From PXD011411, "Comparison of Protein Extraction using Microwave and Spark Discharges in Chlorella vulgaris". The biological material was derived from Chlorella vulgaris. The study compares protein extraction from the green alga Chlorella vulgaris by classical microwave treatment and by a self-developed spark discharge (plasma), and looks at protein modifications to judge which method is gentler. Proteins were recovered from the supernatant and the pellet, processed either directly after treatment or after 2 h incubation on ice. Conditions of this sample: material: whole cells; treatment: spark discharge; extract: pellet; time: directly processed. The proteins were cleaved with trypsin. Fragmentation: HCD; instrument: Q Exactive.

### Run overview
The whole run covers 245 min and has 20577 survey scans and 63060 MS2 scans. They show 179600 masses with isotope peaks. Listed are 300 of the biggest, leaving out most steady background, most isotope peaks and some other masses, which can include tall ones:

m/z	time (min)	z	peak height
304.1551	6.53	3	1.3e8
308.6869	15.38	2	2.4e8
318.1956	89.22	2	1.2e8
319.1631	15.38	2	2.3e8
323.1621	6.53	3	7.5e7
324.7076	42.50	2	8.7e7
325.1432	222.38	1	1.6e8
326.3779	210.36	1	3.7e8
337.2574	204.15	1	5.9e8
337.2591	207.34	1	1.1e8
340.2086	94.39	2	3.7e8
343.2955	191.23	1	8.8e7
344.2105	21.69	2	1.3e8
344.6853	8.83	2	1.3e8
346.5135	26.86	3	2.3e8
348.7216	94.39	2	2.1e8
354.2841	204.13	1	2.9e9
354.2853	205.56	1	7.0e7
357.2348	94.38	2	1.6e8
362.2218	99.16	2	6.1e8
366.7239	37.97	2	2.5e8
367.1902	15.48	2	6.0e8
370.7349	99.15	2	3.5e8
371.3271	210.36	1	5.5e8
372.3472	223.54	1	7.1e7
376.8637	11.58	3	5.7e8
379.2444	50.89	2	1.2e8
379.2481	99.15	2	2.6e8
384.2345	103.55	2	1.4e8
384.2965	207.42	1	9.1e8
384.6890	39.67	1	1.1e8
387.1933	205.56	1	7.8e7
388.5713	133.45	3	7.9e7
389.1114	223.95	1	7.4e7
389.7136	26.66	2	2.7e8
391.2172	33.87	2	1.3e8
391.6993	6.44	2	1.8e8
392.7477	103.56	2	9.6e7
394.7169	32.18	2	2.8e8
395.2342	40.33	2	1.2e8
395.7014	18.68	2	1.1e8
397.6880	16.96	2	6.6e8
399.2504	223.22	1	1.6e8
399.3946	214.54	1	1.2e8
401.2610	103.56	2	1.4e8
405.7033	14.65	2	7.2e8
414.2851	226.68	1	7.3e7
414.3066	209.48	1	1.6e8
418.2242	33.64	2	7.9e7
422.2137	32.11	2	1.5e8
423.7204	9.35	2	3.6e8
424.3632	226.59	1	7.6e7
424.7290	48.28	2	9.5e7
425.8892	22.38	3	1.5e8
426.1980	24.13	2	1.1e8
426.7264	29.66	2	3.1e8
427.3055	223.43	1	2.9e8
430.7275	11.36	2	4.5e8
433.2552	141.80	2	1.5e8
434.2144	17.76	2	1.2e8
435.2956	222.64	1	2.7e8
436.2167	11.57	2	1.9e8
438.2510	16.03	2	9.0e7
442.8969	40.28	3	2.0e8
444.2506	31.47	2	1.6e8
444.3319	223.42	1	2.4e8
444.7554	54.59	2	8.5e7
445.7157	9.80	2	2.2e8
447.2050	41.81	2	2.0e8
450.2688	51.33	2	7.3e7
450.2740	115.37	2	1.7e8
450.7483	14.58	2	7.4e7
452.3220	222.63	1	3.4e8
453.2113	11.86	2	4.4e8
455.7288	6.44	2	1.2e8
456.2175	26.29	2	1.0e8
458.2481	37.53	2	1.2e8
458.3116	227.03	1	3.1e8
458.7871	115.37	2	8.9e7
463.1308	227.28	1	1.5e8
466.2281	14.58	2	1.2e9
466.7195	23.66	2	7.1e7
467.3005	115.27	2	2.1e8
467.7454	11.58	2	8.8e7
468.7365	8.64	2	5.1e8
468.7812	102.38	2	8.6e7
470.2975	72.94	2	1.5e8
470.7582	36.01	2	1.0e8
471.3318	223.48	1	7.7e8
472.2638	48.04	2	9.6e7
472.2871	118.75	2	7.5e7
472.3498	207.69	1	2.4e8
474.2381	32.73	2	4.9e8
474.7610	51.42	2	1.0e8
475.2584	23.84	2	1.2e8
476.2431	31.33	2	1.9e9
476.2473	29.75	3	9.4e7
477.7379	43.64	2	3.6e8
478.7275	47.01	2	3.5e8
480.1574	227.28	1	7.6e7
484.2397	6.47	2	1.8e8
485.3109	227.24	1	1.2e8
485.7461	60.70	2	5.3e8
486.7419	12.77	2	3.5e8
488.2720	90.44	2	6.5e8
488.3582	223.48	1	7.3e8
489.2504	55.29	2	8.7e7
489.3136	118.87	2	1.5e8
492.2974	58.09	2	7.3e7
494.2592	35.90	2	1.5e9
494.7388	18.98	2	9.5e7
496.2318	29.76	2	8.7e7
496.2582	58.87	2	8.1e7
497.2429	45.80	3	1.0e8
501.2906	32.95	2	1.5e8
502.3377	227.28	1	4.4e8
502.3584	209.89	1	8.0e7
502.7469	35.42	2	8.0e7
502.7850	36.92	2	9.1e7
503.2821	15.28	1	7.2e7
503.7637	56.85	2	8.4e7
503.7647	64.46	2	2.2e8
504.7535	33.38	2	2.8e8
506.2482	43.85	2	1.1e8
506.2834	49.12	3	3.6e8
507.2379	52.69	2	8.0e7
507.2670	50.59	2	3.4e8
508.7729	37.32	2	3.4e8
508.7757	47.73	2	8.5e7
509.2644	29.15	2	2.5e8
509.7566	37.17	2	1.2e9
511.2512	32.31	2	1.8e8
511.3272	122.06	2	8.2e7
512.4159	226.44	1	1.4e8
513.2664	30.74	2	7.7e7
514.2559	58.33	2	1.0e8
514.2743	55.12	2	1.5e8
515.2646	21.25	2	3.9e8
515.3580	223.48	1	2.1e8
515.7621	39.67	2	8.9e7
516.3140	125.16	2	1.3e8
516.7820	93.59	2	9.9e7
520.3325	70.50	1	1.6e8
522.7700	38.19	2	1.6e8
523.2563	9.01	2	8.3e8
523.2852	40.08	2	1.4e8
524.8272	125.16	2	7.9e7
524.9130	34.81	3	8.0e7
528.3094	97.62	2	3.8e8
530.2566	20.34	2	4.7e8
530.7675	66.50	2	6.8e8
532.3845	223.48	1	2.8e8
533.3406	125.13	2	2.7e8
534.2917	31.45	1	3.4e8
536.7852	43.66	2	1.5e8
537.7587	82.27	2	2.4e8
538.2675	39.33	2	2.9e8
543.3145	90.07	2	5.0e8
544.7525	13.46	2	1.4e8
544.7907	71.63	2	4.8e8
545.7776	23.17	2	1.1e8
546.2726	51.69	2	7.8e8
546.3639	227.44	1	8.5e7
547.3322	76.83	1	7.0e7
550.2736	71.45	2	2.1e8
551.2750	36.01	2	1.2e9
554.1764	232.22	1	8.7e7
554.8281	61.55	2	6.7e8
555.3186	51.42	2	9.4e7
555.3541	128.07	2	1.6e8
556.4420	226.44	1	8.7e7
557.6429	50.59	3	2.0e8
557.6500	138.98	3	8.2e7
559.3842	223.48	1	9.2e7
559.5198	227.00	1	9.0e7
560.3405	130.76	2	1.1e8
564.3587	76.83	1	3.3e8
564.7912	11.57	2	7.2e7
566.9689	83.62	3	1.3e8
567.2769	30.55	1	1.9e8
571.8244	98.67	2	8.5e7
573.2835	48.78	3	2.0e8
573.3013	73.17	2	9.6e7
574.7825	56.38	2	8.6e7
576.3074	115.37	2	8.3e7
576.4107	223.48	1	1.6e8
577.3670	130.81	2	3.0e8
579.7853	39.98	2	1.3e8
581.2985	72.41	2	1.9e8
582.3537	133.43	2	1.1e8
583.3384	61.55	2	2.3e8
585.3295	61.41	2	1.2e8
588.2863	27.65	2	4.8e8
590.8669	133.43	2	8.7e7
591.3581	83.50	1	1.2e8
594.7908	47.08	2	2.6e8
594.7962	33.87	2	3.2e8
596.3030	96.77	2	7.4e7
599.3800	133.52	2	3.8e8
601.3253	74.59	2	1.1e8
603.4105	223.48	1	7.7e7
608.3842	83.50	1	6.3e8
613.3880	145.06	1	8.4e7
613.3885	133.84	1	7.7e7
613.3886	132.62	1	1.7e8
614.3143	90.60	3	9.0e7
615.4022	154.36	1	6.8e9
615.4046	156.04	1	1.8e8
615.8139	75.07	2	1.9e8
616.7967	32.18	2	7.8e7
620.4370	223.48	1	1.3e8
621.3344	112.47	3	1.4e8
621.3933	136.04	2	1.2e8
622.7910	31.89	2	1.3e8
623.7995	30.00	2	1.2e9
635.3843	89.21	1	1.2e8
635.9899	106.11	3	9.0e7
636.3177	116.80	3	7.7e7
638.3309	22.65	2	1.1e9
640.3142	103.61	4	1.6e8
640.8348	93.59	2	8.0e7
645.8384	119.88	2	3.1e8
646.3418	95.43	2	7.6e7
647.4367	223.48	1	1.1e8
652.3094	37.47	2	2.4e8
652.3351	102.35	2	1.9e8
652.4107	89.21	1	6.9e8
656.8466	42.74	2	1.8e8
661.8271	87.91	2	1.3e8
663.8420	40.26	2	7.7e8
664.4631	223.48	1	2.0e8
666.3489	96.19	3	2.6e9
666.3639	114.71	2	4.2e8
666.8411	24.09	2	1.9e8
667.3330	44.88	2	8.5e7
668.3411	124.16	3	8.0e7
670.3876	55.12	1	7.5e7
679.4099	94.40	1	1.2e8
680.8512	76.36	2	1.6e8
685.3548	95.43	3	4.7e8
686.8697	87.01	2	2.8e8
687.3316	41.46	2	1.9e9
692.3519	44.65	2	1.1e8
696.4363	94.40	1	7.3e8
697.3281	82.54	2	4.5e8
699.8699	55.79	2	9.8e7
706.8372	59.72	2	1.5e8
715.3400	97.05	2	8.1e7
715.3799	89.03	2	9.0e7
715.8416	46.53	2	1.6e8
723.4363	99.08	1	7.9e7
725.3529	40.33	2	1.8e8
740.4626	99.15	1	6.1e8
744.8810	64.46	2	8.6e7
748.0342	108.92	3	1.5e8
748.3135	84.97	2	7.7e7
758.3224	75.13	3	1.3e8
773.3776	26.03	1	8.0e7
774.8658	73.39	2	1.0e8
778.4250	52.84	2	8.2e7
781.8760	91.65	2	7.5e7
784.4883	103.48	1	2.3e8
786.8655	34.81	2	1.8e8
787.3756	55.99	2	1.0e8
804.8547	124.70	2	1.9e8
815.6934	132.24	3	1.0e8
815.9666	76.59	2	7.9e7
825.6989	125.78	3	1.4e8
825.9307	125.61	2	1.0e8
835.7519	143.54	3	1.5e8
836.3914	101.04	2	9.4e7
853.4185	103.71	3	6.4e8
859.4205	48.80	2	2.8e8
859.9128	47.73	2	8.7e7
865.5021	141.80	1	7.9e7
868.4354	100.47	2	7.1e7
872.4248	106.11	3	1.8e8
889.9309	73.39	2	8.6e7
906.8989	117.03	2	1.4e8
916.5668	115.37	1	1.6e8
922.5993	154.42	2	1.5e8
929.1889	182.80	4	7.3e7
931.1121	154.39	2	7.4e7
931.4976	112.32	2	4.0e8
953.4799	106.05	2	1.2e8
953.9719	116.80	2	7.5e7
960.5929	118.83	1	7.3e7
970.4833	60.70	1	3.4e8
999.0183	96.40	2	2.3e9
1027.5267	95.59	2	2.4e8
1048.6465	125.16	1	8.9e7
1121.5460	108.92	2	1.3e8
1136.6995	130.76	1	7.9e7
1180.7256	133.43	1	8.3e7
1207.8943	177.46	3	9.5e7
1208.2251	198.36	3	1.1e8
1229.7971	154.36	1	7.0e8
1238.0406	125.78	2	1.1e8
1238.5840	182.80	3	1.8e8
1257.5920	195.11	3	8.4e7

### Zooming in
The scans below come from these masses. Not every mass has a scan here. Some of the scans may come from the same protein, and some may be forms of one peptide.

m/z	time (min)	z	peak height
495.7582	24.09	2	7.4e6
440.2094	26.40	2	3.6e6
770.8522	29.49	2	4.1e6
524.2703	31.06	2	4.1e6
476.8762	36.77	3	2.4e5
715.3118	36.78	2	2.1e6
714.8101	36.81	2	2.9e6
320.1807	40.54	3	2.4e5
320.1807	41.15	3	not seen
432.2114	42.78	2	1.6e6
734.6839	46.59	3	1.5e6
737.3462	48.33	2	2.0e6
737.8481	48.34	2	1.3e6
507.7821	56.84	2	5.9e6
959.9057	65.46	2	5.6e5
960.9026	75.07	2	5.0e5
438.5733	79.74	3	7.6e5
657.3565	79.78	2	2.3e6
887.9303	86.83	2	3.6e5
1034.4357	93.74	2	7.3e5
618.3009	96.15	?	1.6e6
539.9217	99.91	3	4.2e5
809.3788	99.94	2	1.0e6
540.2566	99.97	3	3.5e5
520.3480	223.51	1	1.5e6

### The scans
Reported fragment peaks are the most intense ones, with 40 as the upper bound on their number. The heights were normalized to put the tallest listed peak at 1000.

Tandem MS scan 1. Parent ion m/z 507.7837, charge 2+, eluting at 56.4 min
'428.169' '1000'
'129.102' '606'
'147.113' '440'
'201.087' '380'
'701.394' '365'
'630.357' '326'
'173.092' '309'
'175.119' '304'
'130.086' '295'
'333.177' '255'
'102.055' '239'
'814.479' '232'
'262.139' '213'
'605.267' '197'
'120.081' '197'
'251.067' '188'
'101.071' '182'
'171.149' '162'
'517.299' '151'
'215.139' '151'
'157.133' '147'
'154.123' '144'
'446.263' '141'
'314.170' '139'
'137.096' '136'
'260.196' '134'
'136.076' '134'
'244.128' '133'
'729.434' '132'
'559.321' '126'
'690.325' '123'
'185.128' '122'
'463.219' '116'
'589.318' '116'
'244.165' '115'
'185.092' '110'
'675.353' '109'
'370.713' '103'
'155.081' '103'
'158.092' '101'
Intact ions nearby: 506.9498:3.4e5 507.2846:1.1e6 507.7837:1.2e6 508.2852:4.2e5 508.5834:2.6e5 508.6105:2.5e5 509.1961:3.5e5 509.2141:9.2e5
Fragment annotation: 175.119 is y1; 559.321 is y5; 630.357 is y6; 701.394 is y7; 814.479 is y8; 201.087 is b2; 314.170 is b3; 158.092 is y1-NH3; 173.092 is a2; 102.055 is E immonium
Rank 1: AELAAELAAR, probability 99%

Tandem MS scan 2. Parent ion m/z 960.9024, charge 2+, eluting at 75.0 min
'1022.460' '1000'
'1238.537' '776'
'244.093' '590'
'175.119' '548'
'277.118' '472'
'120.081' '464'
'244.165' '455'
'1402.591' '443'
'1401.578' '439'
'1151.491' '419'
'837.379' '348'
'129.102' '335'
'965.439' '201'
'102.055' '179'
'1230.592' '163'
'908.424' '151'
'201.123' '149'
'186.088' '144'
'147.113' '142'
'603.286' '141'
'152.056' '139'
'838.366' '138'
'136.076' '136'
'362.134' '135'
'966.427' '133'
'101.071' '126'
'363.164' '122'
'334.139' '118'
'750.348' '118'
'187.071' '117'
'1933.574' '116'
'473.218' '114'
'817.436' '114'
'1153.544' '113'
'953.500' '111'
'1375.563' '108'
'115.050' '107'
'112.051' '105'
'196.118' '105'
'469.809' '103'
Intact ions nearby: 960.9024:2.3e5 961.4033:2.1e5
Fragment annotation: 175.119 is y1; 603.286 is y6; 750.348 is y7; 837.379 is y8; 908.424 is y9; 965.439 is y10; 1022.460 is y11; 1151.491 is y12; 1238.537 is y13; 1401.578 is y14; 115.050 is b2; 244.093 is b3; 1375.563 is b14; 186.088 is internal GQ; 187.071 is internal GE; 277.118 is internal EF; 334.139 is internal GEF; 363.164 is internal GASF; 101.071 is Q immonium; 102.055 is E immonium; 120.081 is F immonium; 136.076 is Y immonium; 1402.591 is y14 isotope
Rank 1: GGEFEYSEGGASFGAGQDR, probability 99%

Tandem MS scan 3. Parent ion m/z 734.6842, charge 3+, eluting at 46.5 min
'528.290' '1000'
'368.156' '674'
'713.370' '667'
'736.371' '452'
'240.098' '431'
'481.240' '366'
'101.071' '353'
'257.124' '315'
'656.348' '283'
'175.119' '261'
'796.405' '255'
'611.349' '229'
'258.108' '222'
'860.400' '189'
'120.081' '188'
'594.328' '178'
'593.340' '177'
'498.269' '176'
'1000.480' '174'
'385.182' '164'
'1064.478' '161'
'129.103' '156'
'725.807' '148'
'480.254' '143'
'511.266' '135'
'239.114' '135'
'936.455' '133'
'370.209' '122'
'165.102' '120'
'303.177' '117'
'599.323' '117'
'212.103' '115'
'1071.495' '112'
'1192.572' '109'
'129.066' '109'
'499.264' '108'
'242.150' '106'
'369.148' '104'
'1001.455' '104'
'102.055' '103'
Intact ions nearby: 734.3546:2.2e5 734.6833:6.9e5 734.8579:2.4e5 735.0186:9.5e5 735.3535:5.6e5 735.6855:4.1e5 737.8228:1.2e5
Fragment annotation: 175.119 is y1; 303.177 is y2; 528.290 is y4; 599.323 is y5; 656.348 is y6; 713.370 is y7; 860.400 is y8; 257.124 is b2; 385.182 is b3; 498.269 is b4; 611.349 is b5; 511.266 is y4-NH3; 796.405 is y8-CH4SO; 1071.495 is y11-CH4SO; 239.114 is b2-H2O; 240.098 is b2-NH3; 368.156 is b3-NH3; 480.254 is b4-H2O; 481.240 is b4-NH3; 593.340 is b5-H2O; 594.328 is b5-NH3; 101.071 is a1; 129.066 is internal AG; 242.150 is internal QL; 258.108 is internal QE; 370.209 is internal QQL; 102.055 is E immonium
Rank 1: QQQLLQQEAAGM[Oxidation]M[Oxidation]GGAPQQR, probability 99%

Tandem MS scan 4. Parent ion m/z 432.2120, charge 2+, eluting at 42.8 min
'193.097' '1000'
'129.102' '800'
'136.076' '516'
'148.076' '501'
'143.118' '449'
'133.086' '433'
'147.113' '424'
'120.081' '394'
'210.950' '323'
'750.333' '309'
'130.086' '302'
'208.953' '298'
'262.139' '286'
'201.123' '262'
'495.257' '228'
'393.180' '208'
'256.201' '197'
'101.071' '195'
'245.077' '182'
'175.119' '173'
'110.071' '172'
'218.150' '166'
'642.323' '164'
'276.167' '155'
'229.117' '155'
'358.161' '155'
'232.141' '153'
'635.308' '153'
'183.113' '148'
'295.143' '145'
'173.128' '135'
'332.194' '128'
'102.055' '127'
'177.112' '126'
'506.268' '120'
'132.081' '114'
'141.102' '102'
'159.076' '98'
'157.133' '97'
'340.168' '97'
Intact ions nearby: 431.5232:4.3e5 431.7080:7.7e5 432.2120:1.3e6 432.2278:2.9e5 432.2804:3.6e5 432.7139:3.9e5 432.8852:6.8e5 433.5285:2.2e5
Fragment annotation: 147.113 is y1; 262.139 is y2; 393.180 is y3; 506.268 is y4; 635.308 is y5; 750.333 is y6; 229.117 is b2; 358.161 is b3; 129.102 is y1-H2O; 130.086 is y1-NH3; 201.123 is a2; 102.055 is E immonium
Rank 1: LDELMDK, probability 99%

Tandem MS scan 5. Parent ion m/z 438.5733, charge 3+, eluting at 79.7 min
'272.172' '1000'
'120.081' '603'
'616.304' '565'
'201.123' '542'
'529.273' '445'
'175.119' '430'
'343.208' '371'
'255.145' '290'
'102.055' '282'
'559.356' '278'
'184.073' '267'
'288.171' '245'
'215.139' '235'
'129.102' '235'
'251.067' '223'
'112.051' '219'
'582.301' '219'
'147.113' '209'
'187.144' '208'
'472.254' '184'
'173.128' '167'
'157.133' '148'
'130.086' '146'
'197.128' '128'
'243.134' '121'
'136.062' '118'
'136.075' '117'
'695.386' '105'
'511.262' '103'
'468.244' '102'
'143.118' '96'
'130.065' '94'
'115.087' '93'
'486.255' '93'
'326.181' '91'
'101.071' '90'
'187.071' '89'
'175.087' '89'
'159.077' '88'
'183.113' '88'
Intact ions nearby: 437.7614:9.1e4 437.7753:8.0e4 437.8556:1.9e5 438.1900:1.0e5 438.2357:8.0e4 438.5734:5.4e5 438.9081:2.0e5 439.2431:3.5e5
Fragment annotation: 175.119 is y1; 272.172 is y2; 343.208 is y3; 472.254 is y4; 529.273 is y5; 616.304 is y6; 201.123 is b2; 255.145 is y2-NH3; 326.181 is y3-NH3; 511.262 is y5-H2O; 183.113 is b2-H2O; 173.128 is a2; 159.077 is internal GE-CO; 187.071 is internal GE; 187.144 is internal TL-CO; 197.128 is internal TL-H2O; 215.139 is internal TL; 243.134 is internal LE; 102.055 is E immonium
Rank 1: VTLEAALSGEAPR, probability 99%

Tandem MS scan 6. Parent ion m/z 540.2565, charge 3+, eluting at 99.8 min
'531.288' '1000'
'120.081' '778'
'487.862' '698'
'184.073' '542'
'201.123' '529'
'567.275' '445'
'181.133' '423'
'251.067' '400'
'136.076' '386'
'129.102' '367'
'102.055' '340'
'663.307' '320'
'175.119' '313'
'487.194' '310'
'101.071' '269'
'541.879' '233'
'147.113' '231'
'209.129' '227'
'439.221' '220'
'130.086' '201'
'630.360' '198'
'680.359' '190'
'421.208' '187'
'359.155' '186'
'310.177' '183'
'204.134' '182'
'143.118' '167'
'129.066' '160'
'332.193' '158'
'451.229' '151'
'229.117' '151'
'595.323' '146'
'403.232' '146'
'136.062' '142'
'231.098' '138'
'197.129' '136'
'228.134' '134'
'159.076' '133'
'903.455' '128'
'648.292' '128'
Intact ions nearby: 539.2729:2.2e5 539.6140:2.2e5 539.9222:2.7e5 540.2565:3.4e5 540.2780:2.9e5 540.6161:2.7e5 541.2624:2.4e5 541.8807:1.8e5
Fragment annotation: 147.113 is y1; 204.134 is y2; 648.292 is y6; 229.117 is b2; 129.102 is y1-H2O; 130.086 is y1-NH3; 201.123 is a2; 101.071 is Q immonium; 102.055 is E immonium
Rank 1: DIEEQLELEADEGK selected as M+1, probability 75%; something else, probability 25%

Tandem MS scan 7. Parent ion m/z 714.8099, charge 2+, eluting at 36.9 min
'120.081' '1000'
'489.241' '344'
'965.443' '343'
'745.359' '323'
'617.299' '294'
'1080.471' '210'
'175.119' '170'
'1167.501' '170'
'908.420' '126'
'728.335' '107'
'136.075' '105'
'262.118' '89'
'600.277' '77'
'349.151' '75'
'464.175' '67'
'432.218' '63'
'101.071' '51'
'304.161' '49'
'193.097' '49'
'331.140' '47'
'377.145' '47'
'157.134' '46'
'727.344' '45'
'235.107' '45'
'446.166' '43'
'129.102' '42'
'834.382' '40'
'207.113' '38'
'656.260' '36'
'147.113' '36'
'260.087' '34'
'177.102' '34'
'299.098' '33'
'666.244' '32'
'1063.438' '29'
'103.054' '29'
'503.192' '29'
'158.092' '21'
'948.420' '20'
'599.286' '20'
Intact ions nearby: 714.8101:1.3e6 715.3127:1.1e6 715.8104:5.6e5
Fragment annotation: 175.119 is y1; 304.161 is y2; 432.218 is y4; 489.241 is y5; 617.299 is y6; 745.359 is y7; 908.420 is y8; 965.443 is y9; 1080.471 is y10; 1167.501 is y11; 262.118 is b3; 349.151 is b4; 464.175 is b5; 158.092 is y1-NH3; 599.286 is y6-H2O; 600.277 is y6-NH3; 727.344 is y7-H2O; 728.335 is y7-NH3; 948.420 is y9-NH3; 1063.438 is y10-NH3; 331.140 is b4-H2O; 446.166 is b5-H2O; 503.192 is b6-H2O; 207.113 is internal FS-CO; 235.107 is internal FS; 260.087 is internal SDG; 101.071 is Q immonium; 120.081 is F immonium; 136.075 is Y immonium
Rank 1: GGFSDGYQQGGAER, probability 99%

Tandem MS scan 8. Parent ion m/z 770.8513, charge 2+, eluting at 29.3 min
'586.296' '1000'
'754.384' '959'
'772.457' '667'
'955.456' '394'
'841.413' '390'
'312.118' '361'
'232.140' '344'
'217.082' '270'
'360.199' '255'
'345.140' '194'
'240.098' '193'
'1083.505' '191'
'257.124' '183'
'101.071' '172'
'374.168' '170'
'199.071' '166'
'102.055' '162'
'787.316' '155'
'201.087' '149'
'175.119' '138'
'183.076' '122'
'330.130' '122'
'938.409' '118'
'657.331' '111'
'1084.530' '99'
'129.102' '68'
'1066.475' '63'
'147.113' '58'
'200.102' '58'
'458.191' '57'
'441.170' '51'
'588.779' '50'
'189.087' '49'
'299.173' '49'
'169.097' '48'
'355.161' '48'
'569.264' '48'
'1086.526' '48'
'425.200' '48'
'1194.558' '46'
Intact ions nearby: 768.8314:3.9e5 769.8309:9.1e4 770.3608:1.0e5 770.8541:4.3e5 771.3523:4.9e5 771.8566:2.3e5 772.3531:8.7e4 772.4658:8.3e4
Fragment annotation: 175.119 is y1; 232.140 is y2; 360.199 is y3; 586.296 is y5; 657.331 is y6; 754.384 is y7; 841.413 is y8; 955.456 is y9; 1083.505 is y10; 201.087 is b2; 330.130 is b3; 458.191 is b4; 787.316 is b7; 569.264 is y5-NH3; 1194.558 is y11-NH3; 183.076 is b2-H2O; 312.118 is b3-H2O; 169.097 is internal PA; 189.087 is internal SE-CO; 199.071 is internal SE-H2O; 217.082 is internal SE; 257.124 is internal QQ; 345.140 is internal SEQ; 355.161 is internal PEQ; 101.071 is Q immonium; 102.055 is E immonium
Rank 1: [Acetyl]-ASEQQNSPAPEQGR, probability 99%

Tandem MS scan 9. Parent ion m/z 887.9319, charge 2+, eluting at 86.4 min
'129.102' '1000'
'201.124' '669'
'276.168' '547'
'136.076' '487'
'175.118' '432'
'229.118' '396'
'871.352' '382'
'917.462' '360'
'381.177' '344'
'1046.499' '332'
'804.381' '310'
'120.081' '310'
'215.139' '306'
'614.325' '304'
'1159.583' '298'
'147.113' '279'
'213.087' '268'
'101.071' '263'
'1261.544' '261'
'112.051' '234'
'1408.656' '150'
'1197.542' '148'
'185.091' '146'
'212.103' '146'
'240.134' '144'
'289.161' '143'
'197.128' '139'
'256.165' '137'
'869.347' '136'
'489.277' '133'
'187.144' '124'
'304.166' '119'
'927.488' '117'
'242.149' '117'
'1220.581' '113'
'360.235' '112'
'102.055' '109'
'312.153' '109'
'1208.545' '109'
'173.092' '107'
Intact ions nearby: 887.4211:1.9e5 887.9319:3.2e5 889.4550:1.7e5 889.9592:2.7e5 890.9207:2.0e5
Fragment annotation: 175.118 is y1; 360.235 is y3; 489.277 is y4; 804.381 is y7; 917.462 is y8; 1046.499 is y9; 1159.583 is y10; 229.118 is b2; 201.124 is a2; 101.071 is Q immonium; 102.055 is E immonium
Rank 1: DIEEQLELEADEGKR selected as M+1, probability 99%

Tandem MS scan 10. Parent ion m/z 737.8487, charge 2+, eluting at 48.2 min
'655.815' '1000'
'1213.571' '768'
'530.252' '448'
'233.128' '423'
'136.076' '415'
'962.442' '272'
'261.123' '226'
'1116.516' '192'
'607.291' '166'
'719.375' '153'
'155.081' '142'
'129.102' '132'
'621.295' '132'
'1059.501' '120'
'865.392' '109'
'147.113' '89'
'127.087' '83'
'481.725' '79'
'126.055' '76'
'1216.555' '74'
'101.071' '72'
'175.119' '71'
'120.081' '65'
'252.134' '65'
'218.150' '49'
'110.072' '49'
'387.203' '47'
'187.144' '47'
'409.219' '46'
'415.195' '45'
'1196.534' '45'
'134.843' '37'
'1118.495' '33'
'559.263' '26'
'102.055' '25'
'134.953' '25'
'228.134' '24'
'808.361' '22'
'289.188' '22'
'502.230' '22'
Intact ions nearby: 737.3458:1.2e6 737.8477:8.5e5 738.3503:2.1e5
Fragment annotation: 175.119 is y1; 808.361 is y10; 865.392 is y11; 962.442 is y12; 481.725 is y12^2+; 1059.501 is y13; 530.252 is y13^2+; 1116.516 is y14; 1213.571 is y15; 607.291 is y15^2+; 655.815 is y16^2+; 261.123 is b2; 415.195 is b4; 1196.534 is y15-NH3; 233.128 is a2; 387.203 is a4; 127.087 is internal PG-CO; 155.081 is internal PG; 252.134 is internal PPG; 120.081 is F immonium; 136.076 is Y immonium
Rank 1: YPPGPPGGGGGGSFGGR selected as M+1, probability 99%

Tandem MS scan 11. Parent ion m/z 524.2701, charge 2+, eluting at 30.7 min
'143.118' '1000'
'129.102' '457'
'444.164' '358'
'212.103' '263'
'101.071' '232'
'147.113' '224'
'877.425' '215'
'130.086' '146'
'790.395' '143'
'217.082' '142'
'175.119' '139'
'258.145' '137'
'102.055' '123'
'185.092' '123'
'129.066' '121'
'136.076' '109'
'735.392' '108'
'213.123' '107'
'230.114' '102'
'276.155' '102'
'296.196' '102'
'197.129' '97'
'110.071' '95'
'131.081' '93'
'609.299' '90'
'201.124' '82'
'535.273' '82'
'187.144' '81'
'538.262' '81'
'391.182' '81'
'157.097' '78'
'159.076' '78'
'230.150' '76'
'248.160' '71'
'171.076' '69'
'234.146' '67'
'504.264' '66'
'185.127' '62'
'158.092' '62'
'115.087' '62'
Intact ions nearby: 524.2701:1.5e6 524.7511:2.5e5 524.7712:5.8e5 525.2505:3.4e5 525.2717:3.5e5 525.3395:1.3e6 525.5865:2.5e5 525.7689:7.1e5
Fragment annotation: 147.113 is y1; 276.155 is y2; 391.182 is y3; 504.264 is y4; 790.395 is y7; 877.425 is y8; 258.145 is b2; 129.102 is y1-H2O; 130.086 is y1-NH3; 143.118 is a1; 230.150 is a2; 101.071 is Q immonium; 102.055 is E immonium
Rank 1: [Carbamidomethyl]-LSGTQLDEK, probability 70%; something else, probability 30%

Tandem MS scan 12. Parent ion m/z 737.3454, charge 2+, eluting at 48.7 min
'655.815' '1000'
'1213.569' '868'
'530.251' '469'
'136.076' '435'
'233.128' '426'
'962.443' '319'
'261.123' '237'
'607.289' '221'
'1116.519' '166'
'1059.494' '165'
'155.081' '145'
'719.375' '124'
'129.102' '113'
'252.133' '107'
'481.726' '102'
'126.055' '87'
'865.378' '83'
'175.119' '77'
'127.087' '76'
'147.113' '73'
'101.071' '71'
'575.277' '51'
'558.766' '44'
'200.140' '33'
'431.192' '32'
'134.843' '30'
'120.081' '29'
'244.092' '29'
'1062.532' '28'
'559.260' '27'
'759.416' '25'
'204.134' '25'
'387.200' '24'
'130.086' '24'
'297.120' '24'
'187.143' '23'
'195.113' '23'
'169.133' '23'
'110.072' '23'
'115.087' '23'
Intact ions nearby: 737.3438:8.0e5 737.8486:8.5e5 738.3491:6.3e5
Fragment annotation: 175.119 is y1; 962.443 is y12; 481.726 is y12^2+; 1059.494 is y13; 530.251 is y13^2+; 1116.519 is y14; 558.766 is y14^2+; 1213.569 is y15; 607.289 is y15^2+; 655.815 is y16^2+; 261.123 is b2; 233.128 is a2; 127.087 is internal PG-CO; 155.081 is internal PG; 195.113 is internal PP; 252.133 is internal PPG; 120.081 is F immonium; 136.076 is Y immonium
Rank 1: YPPGPPGGGGGGSFGGR, probability 90%

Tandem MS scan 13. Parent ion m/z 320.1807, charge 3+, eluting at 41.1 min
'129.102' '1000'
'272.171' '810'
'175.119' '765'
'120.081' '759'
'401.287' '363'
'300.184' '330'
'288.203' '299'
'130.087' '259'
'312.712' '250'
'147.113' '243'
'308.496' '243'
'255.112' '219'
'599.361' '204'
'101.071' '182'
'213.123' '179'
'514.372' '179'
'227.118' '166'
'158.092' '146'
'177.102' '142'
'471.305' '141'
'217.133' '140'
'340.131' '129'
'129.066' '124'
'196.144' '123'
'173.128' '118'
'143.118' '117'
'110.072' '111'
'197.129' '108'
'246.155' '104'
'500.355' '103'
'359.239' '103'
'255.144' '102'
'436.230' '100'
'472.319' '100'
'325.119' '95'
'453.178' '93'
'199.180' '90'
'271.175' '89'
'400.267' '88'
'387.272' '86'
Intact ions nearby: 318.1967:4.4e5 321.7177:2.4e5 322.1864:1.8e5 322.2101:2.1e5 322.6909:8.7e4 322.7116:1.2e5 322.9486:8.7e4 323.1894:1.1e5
Fragment annotation: 175.119 is y1; 272.171 is y2; 400.267 is y3; 471.305 is y4; 599.361 is y6; 300.184 is y6^2+; 158.092 is y1-NH3; 255.144 is y2-NH3; 271.175 is internal AAK; 120.081 is F immonium
Rank 1: NPFGAAKPR selected as M+1, probability 99%

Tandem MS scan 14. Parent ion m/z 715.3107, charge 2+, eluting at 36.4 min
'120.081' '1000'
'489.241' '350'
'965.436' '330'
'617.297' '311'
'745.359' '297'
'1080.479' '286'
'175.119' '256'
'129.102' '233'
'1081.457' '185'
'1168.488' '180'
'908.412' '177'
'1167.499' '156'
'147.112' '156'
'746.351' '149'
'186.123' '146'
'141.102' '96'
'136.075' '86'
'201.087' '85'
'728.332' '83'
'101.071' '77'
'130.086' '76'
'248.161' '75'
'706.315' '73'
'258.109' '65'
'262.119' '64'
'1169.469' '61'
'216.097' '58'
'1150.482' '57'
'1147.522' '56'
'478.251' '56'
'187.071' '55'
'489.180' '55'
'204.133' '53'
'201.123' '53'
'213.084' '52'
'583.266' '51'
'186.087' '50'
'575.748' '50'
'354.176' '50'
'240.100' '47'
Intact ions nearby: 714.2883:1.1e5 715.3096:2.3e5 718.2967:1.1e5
Fragment annotation: 175.119 is y1; 489.241 is y5; 617.297 is y6; 745.359 is y7; 908.412 is y8; 965.436 is y9; 1080.479 is y10; 1167.499 is y11; 262.119 is b3; 728.332 is y7-NH3; 1150.482 is y11-NH3; 575.748 is y11-NH3^2+; 186.087 is internal QG; 201.087 is internal AE; 240.100 is internal GAE-H2O; 258.109 is internal GAE; 101.071 is Q immonium; 120.081 is F immonium; 136.075 is Y immonium
Rank 1: GGFSDGYQQGGAER selected as M+1, probability 99%

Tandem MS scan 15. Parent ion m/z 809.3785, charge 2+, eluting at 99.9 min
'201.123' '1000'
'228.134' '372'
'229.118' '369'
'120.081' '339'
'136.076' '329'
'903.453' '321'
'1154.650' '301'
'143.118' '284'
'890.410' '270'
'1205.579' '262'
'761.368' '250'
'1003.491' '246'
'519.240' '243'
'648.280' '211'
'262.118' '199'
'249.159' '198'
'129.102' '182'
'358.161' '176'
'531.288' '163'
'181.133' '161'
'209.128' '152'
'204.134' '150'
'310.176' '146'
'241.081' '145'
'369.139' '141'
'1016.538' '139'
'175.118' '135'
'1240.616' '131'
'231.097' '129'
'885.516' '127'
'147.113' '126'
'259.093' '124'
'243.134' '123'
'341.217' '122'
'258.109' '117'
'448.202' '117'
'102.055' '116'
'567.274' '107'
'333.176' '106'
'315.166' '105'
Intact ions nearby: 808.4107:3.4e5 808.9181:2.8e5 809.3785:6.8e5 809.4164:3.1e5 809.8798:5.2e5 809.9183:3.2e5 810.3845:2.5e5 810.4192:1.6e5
Fragment annotation: 147.113 is y1; 204.134 is y2; 333.176 is y3; 448.202 is y4; 519.240 is y5; 648.280 is y6; 761.368 is y7; 890.410 is y8; 1003.491 is y9; 229.118 is b2; 358.161 is b3; 129.102 is y1-H2O; 315.166 is y3-H2O; 201.123 is a2; 102.055 is E immonium
Rank 1: DIEEQLELEADEGK, probability 99%

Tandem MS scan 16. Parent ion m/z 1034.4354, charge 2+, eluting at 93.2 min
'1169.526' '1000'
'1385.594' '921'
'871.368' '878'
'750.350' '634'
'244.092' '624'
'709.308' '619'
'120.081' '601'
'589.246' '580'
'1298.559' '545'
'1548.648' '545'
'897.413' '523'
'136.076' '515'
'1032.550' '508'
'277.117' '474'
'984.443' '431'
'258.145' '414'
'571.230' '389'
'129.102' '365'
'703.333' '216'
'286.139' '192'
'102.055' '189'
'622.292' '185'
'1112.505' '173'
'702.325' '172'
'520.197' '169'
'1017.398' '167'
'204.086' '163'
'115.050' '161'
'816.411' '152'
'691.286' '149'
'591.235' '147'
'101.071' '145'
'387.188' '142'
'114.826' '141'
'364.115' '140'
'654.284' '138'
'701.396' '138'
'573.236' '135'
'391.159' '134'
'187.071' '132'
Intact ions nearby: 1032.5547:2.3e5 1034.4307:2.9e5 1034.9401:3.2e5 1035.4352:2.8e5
Compared with scan 2, the neutral mass is about 147.07 Da heavier. The peaks in common include scan 2's b2 and b3. Shifted by that mass: that scan's y6 to 750.350 (y7 here), y7 to 897.413 (y8 here), y8 to 984.443 (y9 here), y10 to 1112.505 (y11 here), y11 to 1169.526 (y12 here).
Fragment annotation: 622.292 is y5; 750.350 is y7; 897.413 is y8; 984.443 is y9; 1112.505 is y11; 1169.526 is y12; 1298.559 is y13; 1385.594 is y14; 1548.648 is y15; 115.050 is b2; 244.092 is b3; 391.159 is b4; 520.197 is b5; 187.071 is internal GE; 277.117 is internal EF; 101.071 is Q immonium; 102.055 is E immonium; 120.081 is F immonium; 136.076 is Y immonium
Rank 1: GGEFEYSEGGASFGAGQDRF, probability 99%

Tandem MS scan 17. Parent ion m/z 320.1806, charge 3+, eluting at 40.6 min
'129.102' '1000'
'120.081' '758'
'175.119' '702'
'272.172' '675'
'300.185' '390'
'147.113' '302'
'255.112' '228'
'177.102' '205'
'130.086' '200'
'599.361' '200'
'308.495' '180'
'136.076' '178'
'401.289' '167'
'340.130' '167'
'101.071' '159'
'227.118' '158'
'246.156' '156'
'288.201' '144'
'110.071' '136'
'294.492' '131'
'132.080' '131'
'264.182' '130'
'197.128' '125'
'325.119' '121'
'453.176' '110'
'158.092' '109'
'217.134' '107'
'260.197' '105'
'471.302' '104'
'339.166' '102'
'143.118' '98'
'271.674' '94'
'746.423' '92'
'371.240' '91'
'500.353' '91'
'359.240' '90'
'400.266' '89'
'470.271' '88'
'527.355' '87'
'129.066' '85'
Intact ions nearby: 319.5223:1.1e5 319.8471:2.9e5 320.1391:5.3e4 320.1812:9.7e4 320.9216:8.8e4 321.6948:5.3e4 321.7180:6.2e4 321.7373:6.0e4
Fragment annotation: 175.119 is y1; 272.172 is y2; 400.266 is y3; 471.302 is y4; 271.674 is y5^2+; 599.361 is y6; 300.185 is y6^2+; 746.423 is y7; 158.092 is y1-NH3; 120.081 is F immonium
Rank 1: NPFGAAKPR selected as M+1, probability 99%

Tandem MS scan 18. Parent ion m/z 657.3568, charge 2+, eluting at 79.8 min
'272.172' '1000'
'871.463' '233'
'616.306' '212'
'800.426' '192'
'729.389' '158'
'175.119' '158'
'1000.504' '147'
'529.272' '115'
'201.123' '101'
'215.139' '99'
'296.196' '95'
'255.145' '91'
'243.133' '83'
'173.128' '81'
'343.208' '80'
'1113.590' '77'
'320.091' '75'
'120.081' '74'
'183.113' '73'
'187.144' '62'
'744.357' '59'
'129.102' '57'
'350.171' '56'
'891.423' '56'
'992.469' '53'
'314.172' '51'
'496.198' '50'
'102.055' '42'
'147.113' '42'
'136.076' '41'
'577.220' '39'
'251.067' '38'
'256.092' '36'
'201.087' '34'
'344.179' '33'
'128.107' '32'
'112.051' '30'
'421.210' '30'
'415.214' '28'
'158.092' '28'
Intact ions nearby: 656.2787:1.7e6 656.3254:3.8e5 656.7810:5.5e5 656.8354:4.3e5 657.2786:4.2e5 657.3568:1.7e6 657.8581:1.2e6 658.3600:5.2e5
Same neutral mass as scan 5, in a different charge state and at about the same time. Recurring here: scan 5's b2, y1, y2, y3, y5 and y6.
Fragment annotation: 175.119 is y1; 272.172 is y2; 343.208 is y3; 529.272 is y5; 616.306 is y6; 729.389 is y7; 800.426 is y8; 871.463 is y9; 1000.504 is y10; 1113.590 is y11; 201.123 is b2; 158.092 is y1-NH3; 255.145 is y2-NH3; 183.113 is b2-H2O; 296.196 is b3-H2O; 173.128 is a2; 187.144 is internal TL-CO; 201.087 is internal EA; 215.139 is internal TL; 243.133 is internal LE; 314.172 is internal LEA; 344.179 is internal TLE; 102.055 is E immonium
Rank 1: VTLEAALSGEAPR, probability 99%
Likely interfering peptide: DGM[Oxidation]TFEDLDPR, 2+, precursor 656.28. Ions: 320.091 is b3; 744.357 is y6; 891.423 is y7; 992.469 is y8

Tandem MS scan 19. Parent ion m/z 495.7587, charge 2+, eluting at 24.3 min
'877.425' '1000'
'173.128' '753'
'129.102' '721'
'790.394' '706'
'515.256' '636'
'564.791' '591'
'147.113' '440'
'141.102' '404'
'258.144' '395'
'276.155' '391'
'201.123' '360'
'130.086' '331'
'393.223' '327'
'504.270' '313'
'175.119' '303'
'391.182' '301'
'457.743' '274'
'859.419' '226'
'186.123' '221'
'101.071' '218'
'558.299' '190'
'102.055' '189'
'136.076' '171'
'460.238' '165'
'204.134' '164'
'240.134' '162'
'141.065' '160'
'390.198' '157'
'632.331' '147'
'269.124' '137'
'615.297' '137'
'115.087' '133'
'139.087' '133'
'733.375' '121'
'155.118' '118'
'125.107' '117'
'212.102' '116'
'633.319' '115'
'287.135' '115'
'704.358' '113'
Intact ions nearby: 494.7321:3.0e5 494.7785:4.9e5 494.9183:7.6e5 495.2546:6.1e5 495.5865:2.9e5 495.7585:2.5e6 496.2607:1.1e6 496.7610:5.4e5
Fragment annotation: 147.113 is y1; 276.155 is y2; 391.182 is y3; 504.270 is y4; 632.331 is y5; 733.375 is y6; 790.394 is y7; 877.425 is y8; 201.123 is b2; 258.144 is b3; 129.102 is y1-H2O; 130.086 is y1-NH3; 615.297 is y5-NH3; 859.419 is y8-H2O; 240.134 is b3-H2O; 173.128 is a2; 269.124 is internal GTQ-H2O; 287.135 is internal GTQ; 101.071 is Q immonium; 102.055 is E immonium
Rank 1: LSGTQLDEK, probability 99%

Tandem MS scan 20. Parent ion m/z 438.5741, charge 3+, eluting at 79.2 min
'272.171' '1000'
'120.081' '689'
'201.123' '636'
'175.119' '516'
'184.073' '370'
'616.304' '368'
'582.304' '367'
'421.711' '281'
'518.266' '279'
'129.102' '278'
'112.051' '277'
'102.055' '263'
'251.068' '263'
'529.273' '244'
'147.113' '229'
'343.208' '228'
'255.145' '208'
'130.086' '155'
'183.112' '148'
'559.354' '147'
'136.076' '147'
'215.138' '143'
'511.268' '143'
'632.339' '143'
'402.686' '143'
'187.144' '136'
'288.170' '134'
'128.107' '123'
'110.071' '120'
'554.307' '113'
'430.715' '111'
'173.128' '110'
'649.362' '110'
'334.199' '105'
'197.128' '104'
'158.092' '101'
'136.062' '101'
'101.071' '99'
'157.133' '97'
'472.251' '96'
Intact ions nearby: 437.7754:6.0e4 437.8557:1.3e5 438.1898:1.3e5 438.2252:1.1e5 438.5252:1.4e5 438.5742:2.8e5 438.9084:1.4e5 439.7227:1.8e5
Same neutral mass as scan 18, in a different charge state. Shared peaks include scan 18's b2, y1, y2, y3, y5 and y6.
Fragment annotation: 175.119 is y1; 272.171 is y2; 343.208 is y3; 472.251 is y4; 529.273 is y5; 616.304 is y6; 201.123 is b2; 158.092 is y1-NH3; 255.145 is y2-NH3; 183.112 is b2-H2O; 173.128 is a2; 187.144 is internal TL-CO; 197.128 is internal TL-H2O; 215.138 is internal TL; 102.055 is E immonium
Rank 1: VTLEAALSGEAPR, probability 99%

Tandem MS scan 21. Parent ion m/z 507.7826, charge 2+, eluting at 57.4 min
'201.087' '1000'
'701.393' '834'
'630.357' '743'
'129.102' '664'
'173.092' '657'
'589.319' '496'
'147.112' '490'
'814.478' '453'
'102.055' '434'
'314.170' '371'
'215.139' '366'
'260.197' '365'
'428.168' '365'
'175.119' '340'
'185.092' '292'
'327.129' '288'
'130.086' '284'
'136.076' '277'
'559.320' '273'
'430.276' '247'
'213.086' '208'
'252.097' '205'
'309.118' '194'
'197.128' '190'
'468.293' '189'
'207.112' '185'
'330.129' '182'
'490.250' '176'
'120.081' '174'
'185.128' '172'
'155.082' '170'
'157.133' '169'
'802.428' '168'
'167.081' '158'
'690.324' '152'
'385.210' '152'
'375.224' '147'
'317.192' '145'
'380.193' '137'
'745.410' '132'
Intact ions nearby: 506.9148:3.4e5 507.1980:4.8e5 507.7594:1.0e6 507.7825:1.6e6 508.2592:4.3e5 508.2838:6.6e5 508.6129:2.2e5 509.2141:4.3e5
Same precursor as scan 1. Recurring here: that scan's b2, b3, y1, y5, y6, y7 and y8.
Fragment annotation: 175.119 is y1; 317.192 is y3; 430.276 is y4; 559.320 is y5; 630.357 is y6; 701.393 is y7; 814.478 is y8; 201.087 is b2; 314.170 is b3; 385.210 is b4; 173.092 is a2; 157.133 is internal LA-CO; 185.128 is internal LA; 102.055 is E immonium
Rank 1: AELAAELAAR, probability 99%

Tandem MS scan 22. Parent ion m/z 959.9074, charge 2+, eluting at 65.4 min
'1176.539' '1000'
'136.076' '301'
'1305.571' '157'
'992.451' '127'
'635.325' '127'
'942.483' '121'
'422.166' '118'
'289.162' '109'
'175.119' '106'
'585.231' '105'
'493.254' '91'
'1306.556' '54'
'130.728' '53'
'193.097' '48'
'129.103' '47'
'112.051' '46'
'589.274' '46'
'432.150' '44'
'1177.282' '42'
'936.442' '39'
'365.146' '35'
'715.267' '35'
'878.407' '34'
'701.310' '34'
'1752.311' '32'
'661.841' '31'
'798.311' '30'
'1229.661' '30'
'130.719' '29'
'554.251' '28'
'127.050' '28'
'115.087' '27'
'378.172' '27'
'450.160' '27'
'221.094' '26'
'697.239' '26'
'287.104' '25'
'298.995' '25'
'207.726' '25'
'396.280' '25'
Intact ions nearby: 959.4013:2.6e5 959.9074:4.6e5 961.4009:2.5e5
Fragment annotation: 175.119 is y1; 289.162 is y3; 493.254 is y5; 635.325 is y7; 878.407 is y10; 992.451 is y12; 1176.539 is y14; 1305.571 is y15; 221.094 is b2; 450.160 is b5; 432.150 is b5-H2O; 193.097 is a2; 422.166 is a5; 136.076 is Y immonium
Rank 1: YGN[Deamidated]GGYEPSGGGGEAAGFGGR selected as M+1, probability 90%

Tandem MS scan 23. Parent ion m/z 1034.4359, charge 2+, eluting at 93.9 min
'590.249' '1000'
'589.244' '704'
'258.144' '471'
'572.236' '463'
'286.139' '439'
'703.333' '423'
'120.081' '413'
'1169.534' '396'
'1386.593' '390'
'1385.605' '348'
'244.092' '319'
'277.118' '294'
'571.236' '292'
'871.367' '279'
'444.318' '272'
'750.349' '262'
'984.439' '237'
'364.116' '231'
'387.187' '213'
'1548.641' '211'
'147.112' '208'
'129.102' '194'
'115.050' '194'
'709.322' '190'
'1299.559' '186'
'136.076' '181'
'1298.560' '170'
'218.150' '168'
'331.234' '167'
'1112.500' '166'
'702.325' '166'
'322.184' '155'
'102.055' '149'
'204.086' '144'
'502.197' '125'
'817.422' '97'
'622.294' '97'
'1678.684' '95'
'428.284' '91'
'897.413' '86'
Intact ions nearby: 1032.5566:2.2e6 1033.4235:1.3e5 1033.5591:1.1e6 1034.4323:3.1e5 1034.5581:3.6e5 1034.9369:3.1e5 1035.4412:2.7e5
Same precursor as scan 16. Recurring here: that scan's y7, y8, y9, y11, y12, y13, y14 and y15.
Fragment annotation: 322.184 is y2; 622.294 is y5; 750.349 is y7; 897.413 is y8; 984.439 is y9; 1112.500 is y11; 1169.534 is y12; 1298.560 is y13; 1385.605 is y14; 1548.641 is y15; 115.050 is b2; 244.092 is b3; 502.197 is b5-H2O; 102.055 is E immonium; 120.081 is F immonium; 136.076 is Y immonium; 1299.559 is y13 isotope
Rank 1: GGEFEYSEGGASFGAGQDRF, probability 99%

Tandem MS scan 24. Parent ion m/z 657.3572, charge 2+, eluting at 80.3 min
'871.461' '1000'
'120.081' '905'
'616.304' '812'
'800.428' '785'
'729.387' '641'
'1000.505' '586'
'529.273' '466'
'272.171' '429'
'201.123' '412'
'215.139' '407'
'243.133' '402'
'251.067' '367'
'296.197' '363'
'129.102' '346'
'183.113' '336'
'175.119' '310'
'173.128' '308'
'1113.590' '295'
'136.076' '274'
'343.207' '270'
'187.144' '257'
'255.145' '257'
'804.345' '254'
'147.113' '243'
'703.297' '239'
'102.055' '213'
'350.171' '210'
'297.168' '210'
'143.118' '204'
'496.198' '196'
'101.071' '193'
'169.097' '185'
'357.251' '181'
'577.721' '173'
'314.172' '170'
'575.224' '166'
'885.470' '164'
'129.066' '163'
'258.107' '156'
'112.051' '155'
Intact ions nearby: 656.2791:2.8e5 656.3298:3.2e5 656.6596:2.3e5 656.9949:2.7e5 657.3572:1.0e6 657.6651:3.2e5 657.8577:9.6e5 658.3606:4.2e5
The same neutral mass as scan 20, in a different charge state. Shared peaks include that scan's b2, y1, y2, y3, y5 and y6.
Fragment annotation: 175.119 is y1; 272.171 is y2; 343.207 is y3; 529.273 is y5; 616.304 is y6; 729.387 is y7; 800.428 is y8; 871.461 is y9; 1000.505 is y10; 1113.590 is y11; 201.123 is b2; 255.145 is y2-NH3; 183.113 is b2-H2O; 296.197 is b3-H2O; 173.128 is a2; 169.097 is internal AP; 187.144 is internal TL-CO; 215.139 is internal TL; 243.133 is internal LE; 258.107 is internal GEA; 314.172 is internal LEA; 102.055 is E immonium
Rank 1: VTLEAALSGEAPR, probability 99%

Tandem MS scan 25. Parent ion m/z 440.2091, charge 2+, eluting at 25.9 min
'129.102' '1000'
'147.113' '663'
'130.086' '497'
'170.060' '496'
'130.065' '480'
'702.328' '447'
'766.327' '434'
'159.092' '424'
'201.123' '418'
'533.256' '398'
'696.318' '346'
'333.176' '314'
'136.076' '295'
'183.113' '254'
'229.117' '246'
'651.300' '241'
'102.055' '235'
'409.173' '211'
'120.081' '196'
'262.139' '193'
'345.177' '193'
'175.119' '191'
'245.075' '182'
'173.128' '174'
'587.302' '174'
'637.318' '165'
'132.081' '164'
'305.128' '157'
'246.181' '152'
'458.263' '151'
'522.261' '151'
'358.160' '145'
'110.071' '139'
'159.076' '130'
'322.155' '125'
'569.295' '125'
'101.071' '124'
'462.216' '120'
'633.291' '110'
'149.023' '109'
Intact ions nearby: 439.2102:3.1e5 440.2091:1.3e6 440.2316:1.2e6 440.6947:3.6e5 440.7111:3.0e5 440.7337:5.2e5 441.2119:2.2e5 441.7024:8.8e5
Relative to scan 4, this peptide measures about 15.99 Da heavier. Shared peaks include that scan's b2, b3, y1 and y2. Moved by the same mass: that scan's y3 to 409.173, y4 to 522.261, y5 to 651.300, y6 to 766.327.
Fragment annotation: 147.113 is y1; 262.139 is y2; 409.173 is y3; 522.261 is y4; 651.300 is y5; 766.327 is y6; 229.117 is b2; 358.160 is b3; 129.102 is y1-H2O; 130.086 is y1-NH3; 345.177 is y3-CH4SO; 458.263 is y4-CH4SO; 587.302 is y5-CH4SO; 633.291 is y5-H2O; 702.328 is y6-CH4SO; 201.123 is a2; 102.055 is E immonium
Rank 1: LDELM[Oxidation]DK, probability 99%

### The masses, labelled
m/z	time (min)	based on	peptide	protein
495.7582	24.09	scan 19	LSGTQLDEK	Uncharacterized protein (A0A9D4TWV1)
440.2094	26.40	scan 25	LDELM[Oxidation]DK	Uncharacterized protein (A0A9D4TWV1)
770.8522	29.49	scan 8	[Acetyl]-ASEQQNSPAPEQGR	Uncharacterized protein (A0A9D4TWV1)
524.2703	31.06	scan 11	[Carbamidomethyl]-LSGTQLDEK (uncertain)	Uncharacterized protein (A0A9D4TWV1), if the peptide is right
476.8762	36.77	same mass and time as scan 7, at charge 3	GGFSDGYQQGGAER	Uncharacterized protein (A0A9D4TWV1)
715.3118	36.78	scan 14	GGFSDGYQQGGAER selected as M+1	Uncharacterized protein (A0A9D4TWV1)
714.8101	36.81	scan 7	GGFSDGYQQGGAER	Uncharacterized protein (A0A9D4TWV1)
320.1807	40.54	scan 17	NPFGAAKPR selected as M+1	Uncharacterized protein (A0A9D4TWV1)
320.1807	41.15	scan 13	NPFGAAKPR selected as M+1	Uncharacterized protein (A0A9D4TWV1)
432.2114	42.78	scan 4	LDELMDK	Uncharacterized protein (A0A9D4TWV1)
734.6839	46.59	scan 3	QQQLLQQEAAGM[Oxidation]M[Oxidation]GGAPQQR	Uncharacterized protein (A0A9D4TWV1)
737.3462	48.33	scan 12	YPPGPPGGGGGGSFGGR	Uncharacterized protein (A0A9D4TWV1)
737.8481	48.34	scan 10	YPPGPPGGGGGGSFGGR selected as M+1	Uncharacterized protein (A0A9D4TWV1)
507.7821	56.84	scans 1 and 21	AELAAELAAR	Uncharacterized protein (A0A9D4TWV1)
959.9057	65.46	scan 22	YGN[Deamidated]GGYEPSGGGGEAAGFGGR selected as M+1	Uncharacterized protein (A0A9D4TWV1)
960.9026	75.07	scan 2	GGEFEYSEGGASFGAGQDR	Uncharacterized protein (A0A9D4TWV1)
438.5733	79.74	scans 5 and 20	VTLEAALSGEAPR	Uncharacterized protein (A0A9D4TWV1)
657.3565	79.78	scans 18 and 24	VTLEAALSGEAPR	Uncharacterized protein (A0A9D4TWV1)
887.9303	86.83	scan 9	DIEEQLELEADEGKR selected as M+1	Uncharacterized protein (A0A9D4TWV1)
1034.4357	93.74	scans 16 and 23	GGEFEYSEGGASFGAGQDRF	Uncharacterized protein (A0A9D4TWV1)
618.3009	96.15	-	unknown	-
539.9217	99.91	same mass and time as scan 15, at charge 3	DIEEQLELEADEGK	Uncharacterized protein (A0A9D4TWV1)
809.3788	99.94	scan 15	DIEEQLELEADEGK	Uncharacterized protein (A0A9D4TWV1)
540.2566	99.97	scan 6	DIEEQLELEADEGK selected as M+1 (uncertain)	Uncharacterized protein (A0A9D4TWV1), if the peptide is right
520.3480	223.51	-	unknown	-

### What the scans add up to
- Scans 1, 2, 3, 4, 5, 7, 8, 9, 10, 12, 13, 14, 15, 16, 17, 18, 19, 20, 21, 22, 23, 24 and 25: 14 peptides of Uncharacterized protein (D9Q98_006048, A0A9D4TWV1). These scans cover residues 2-15, 43-51, 80-88, 97-121, 125-131, 135-147, 153-189, 224-237, 334-354 and 361-380 of its 380 residues. Scans 6 and 11 may belong here too.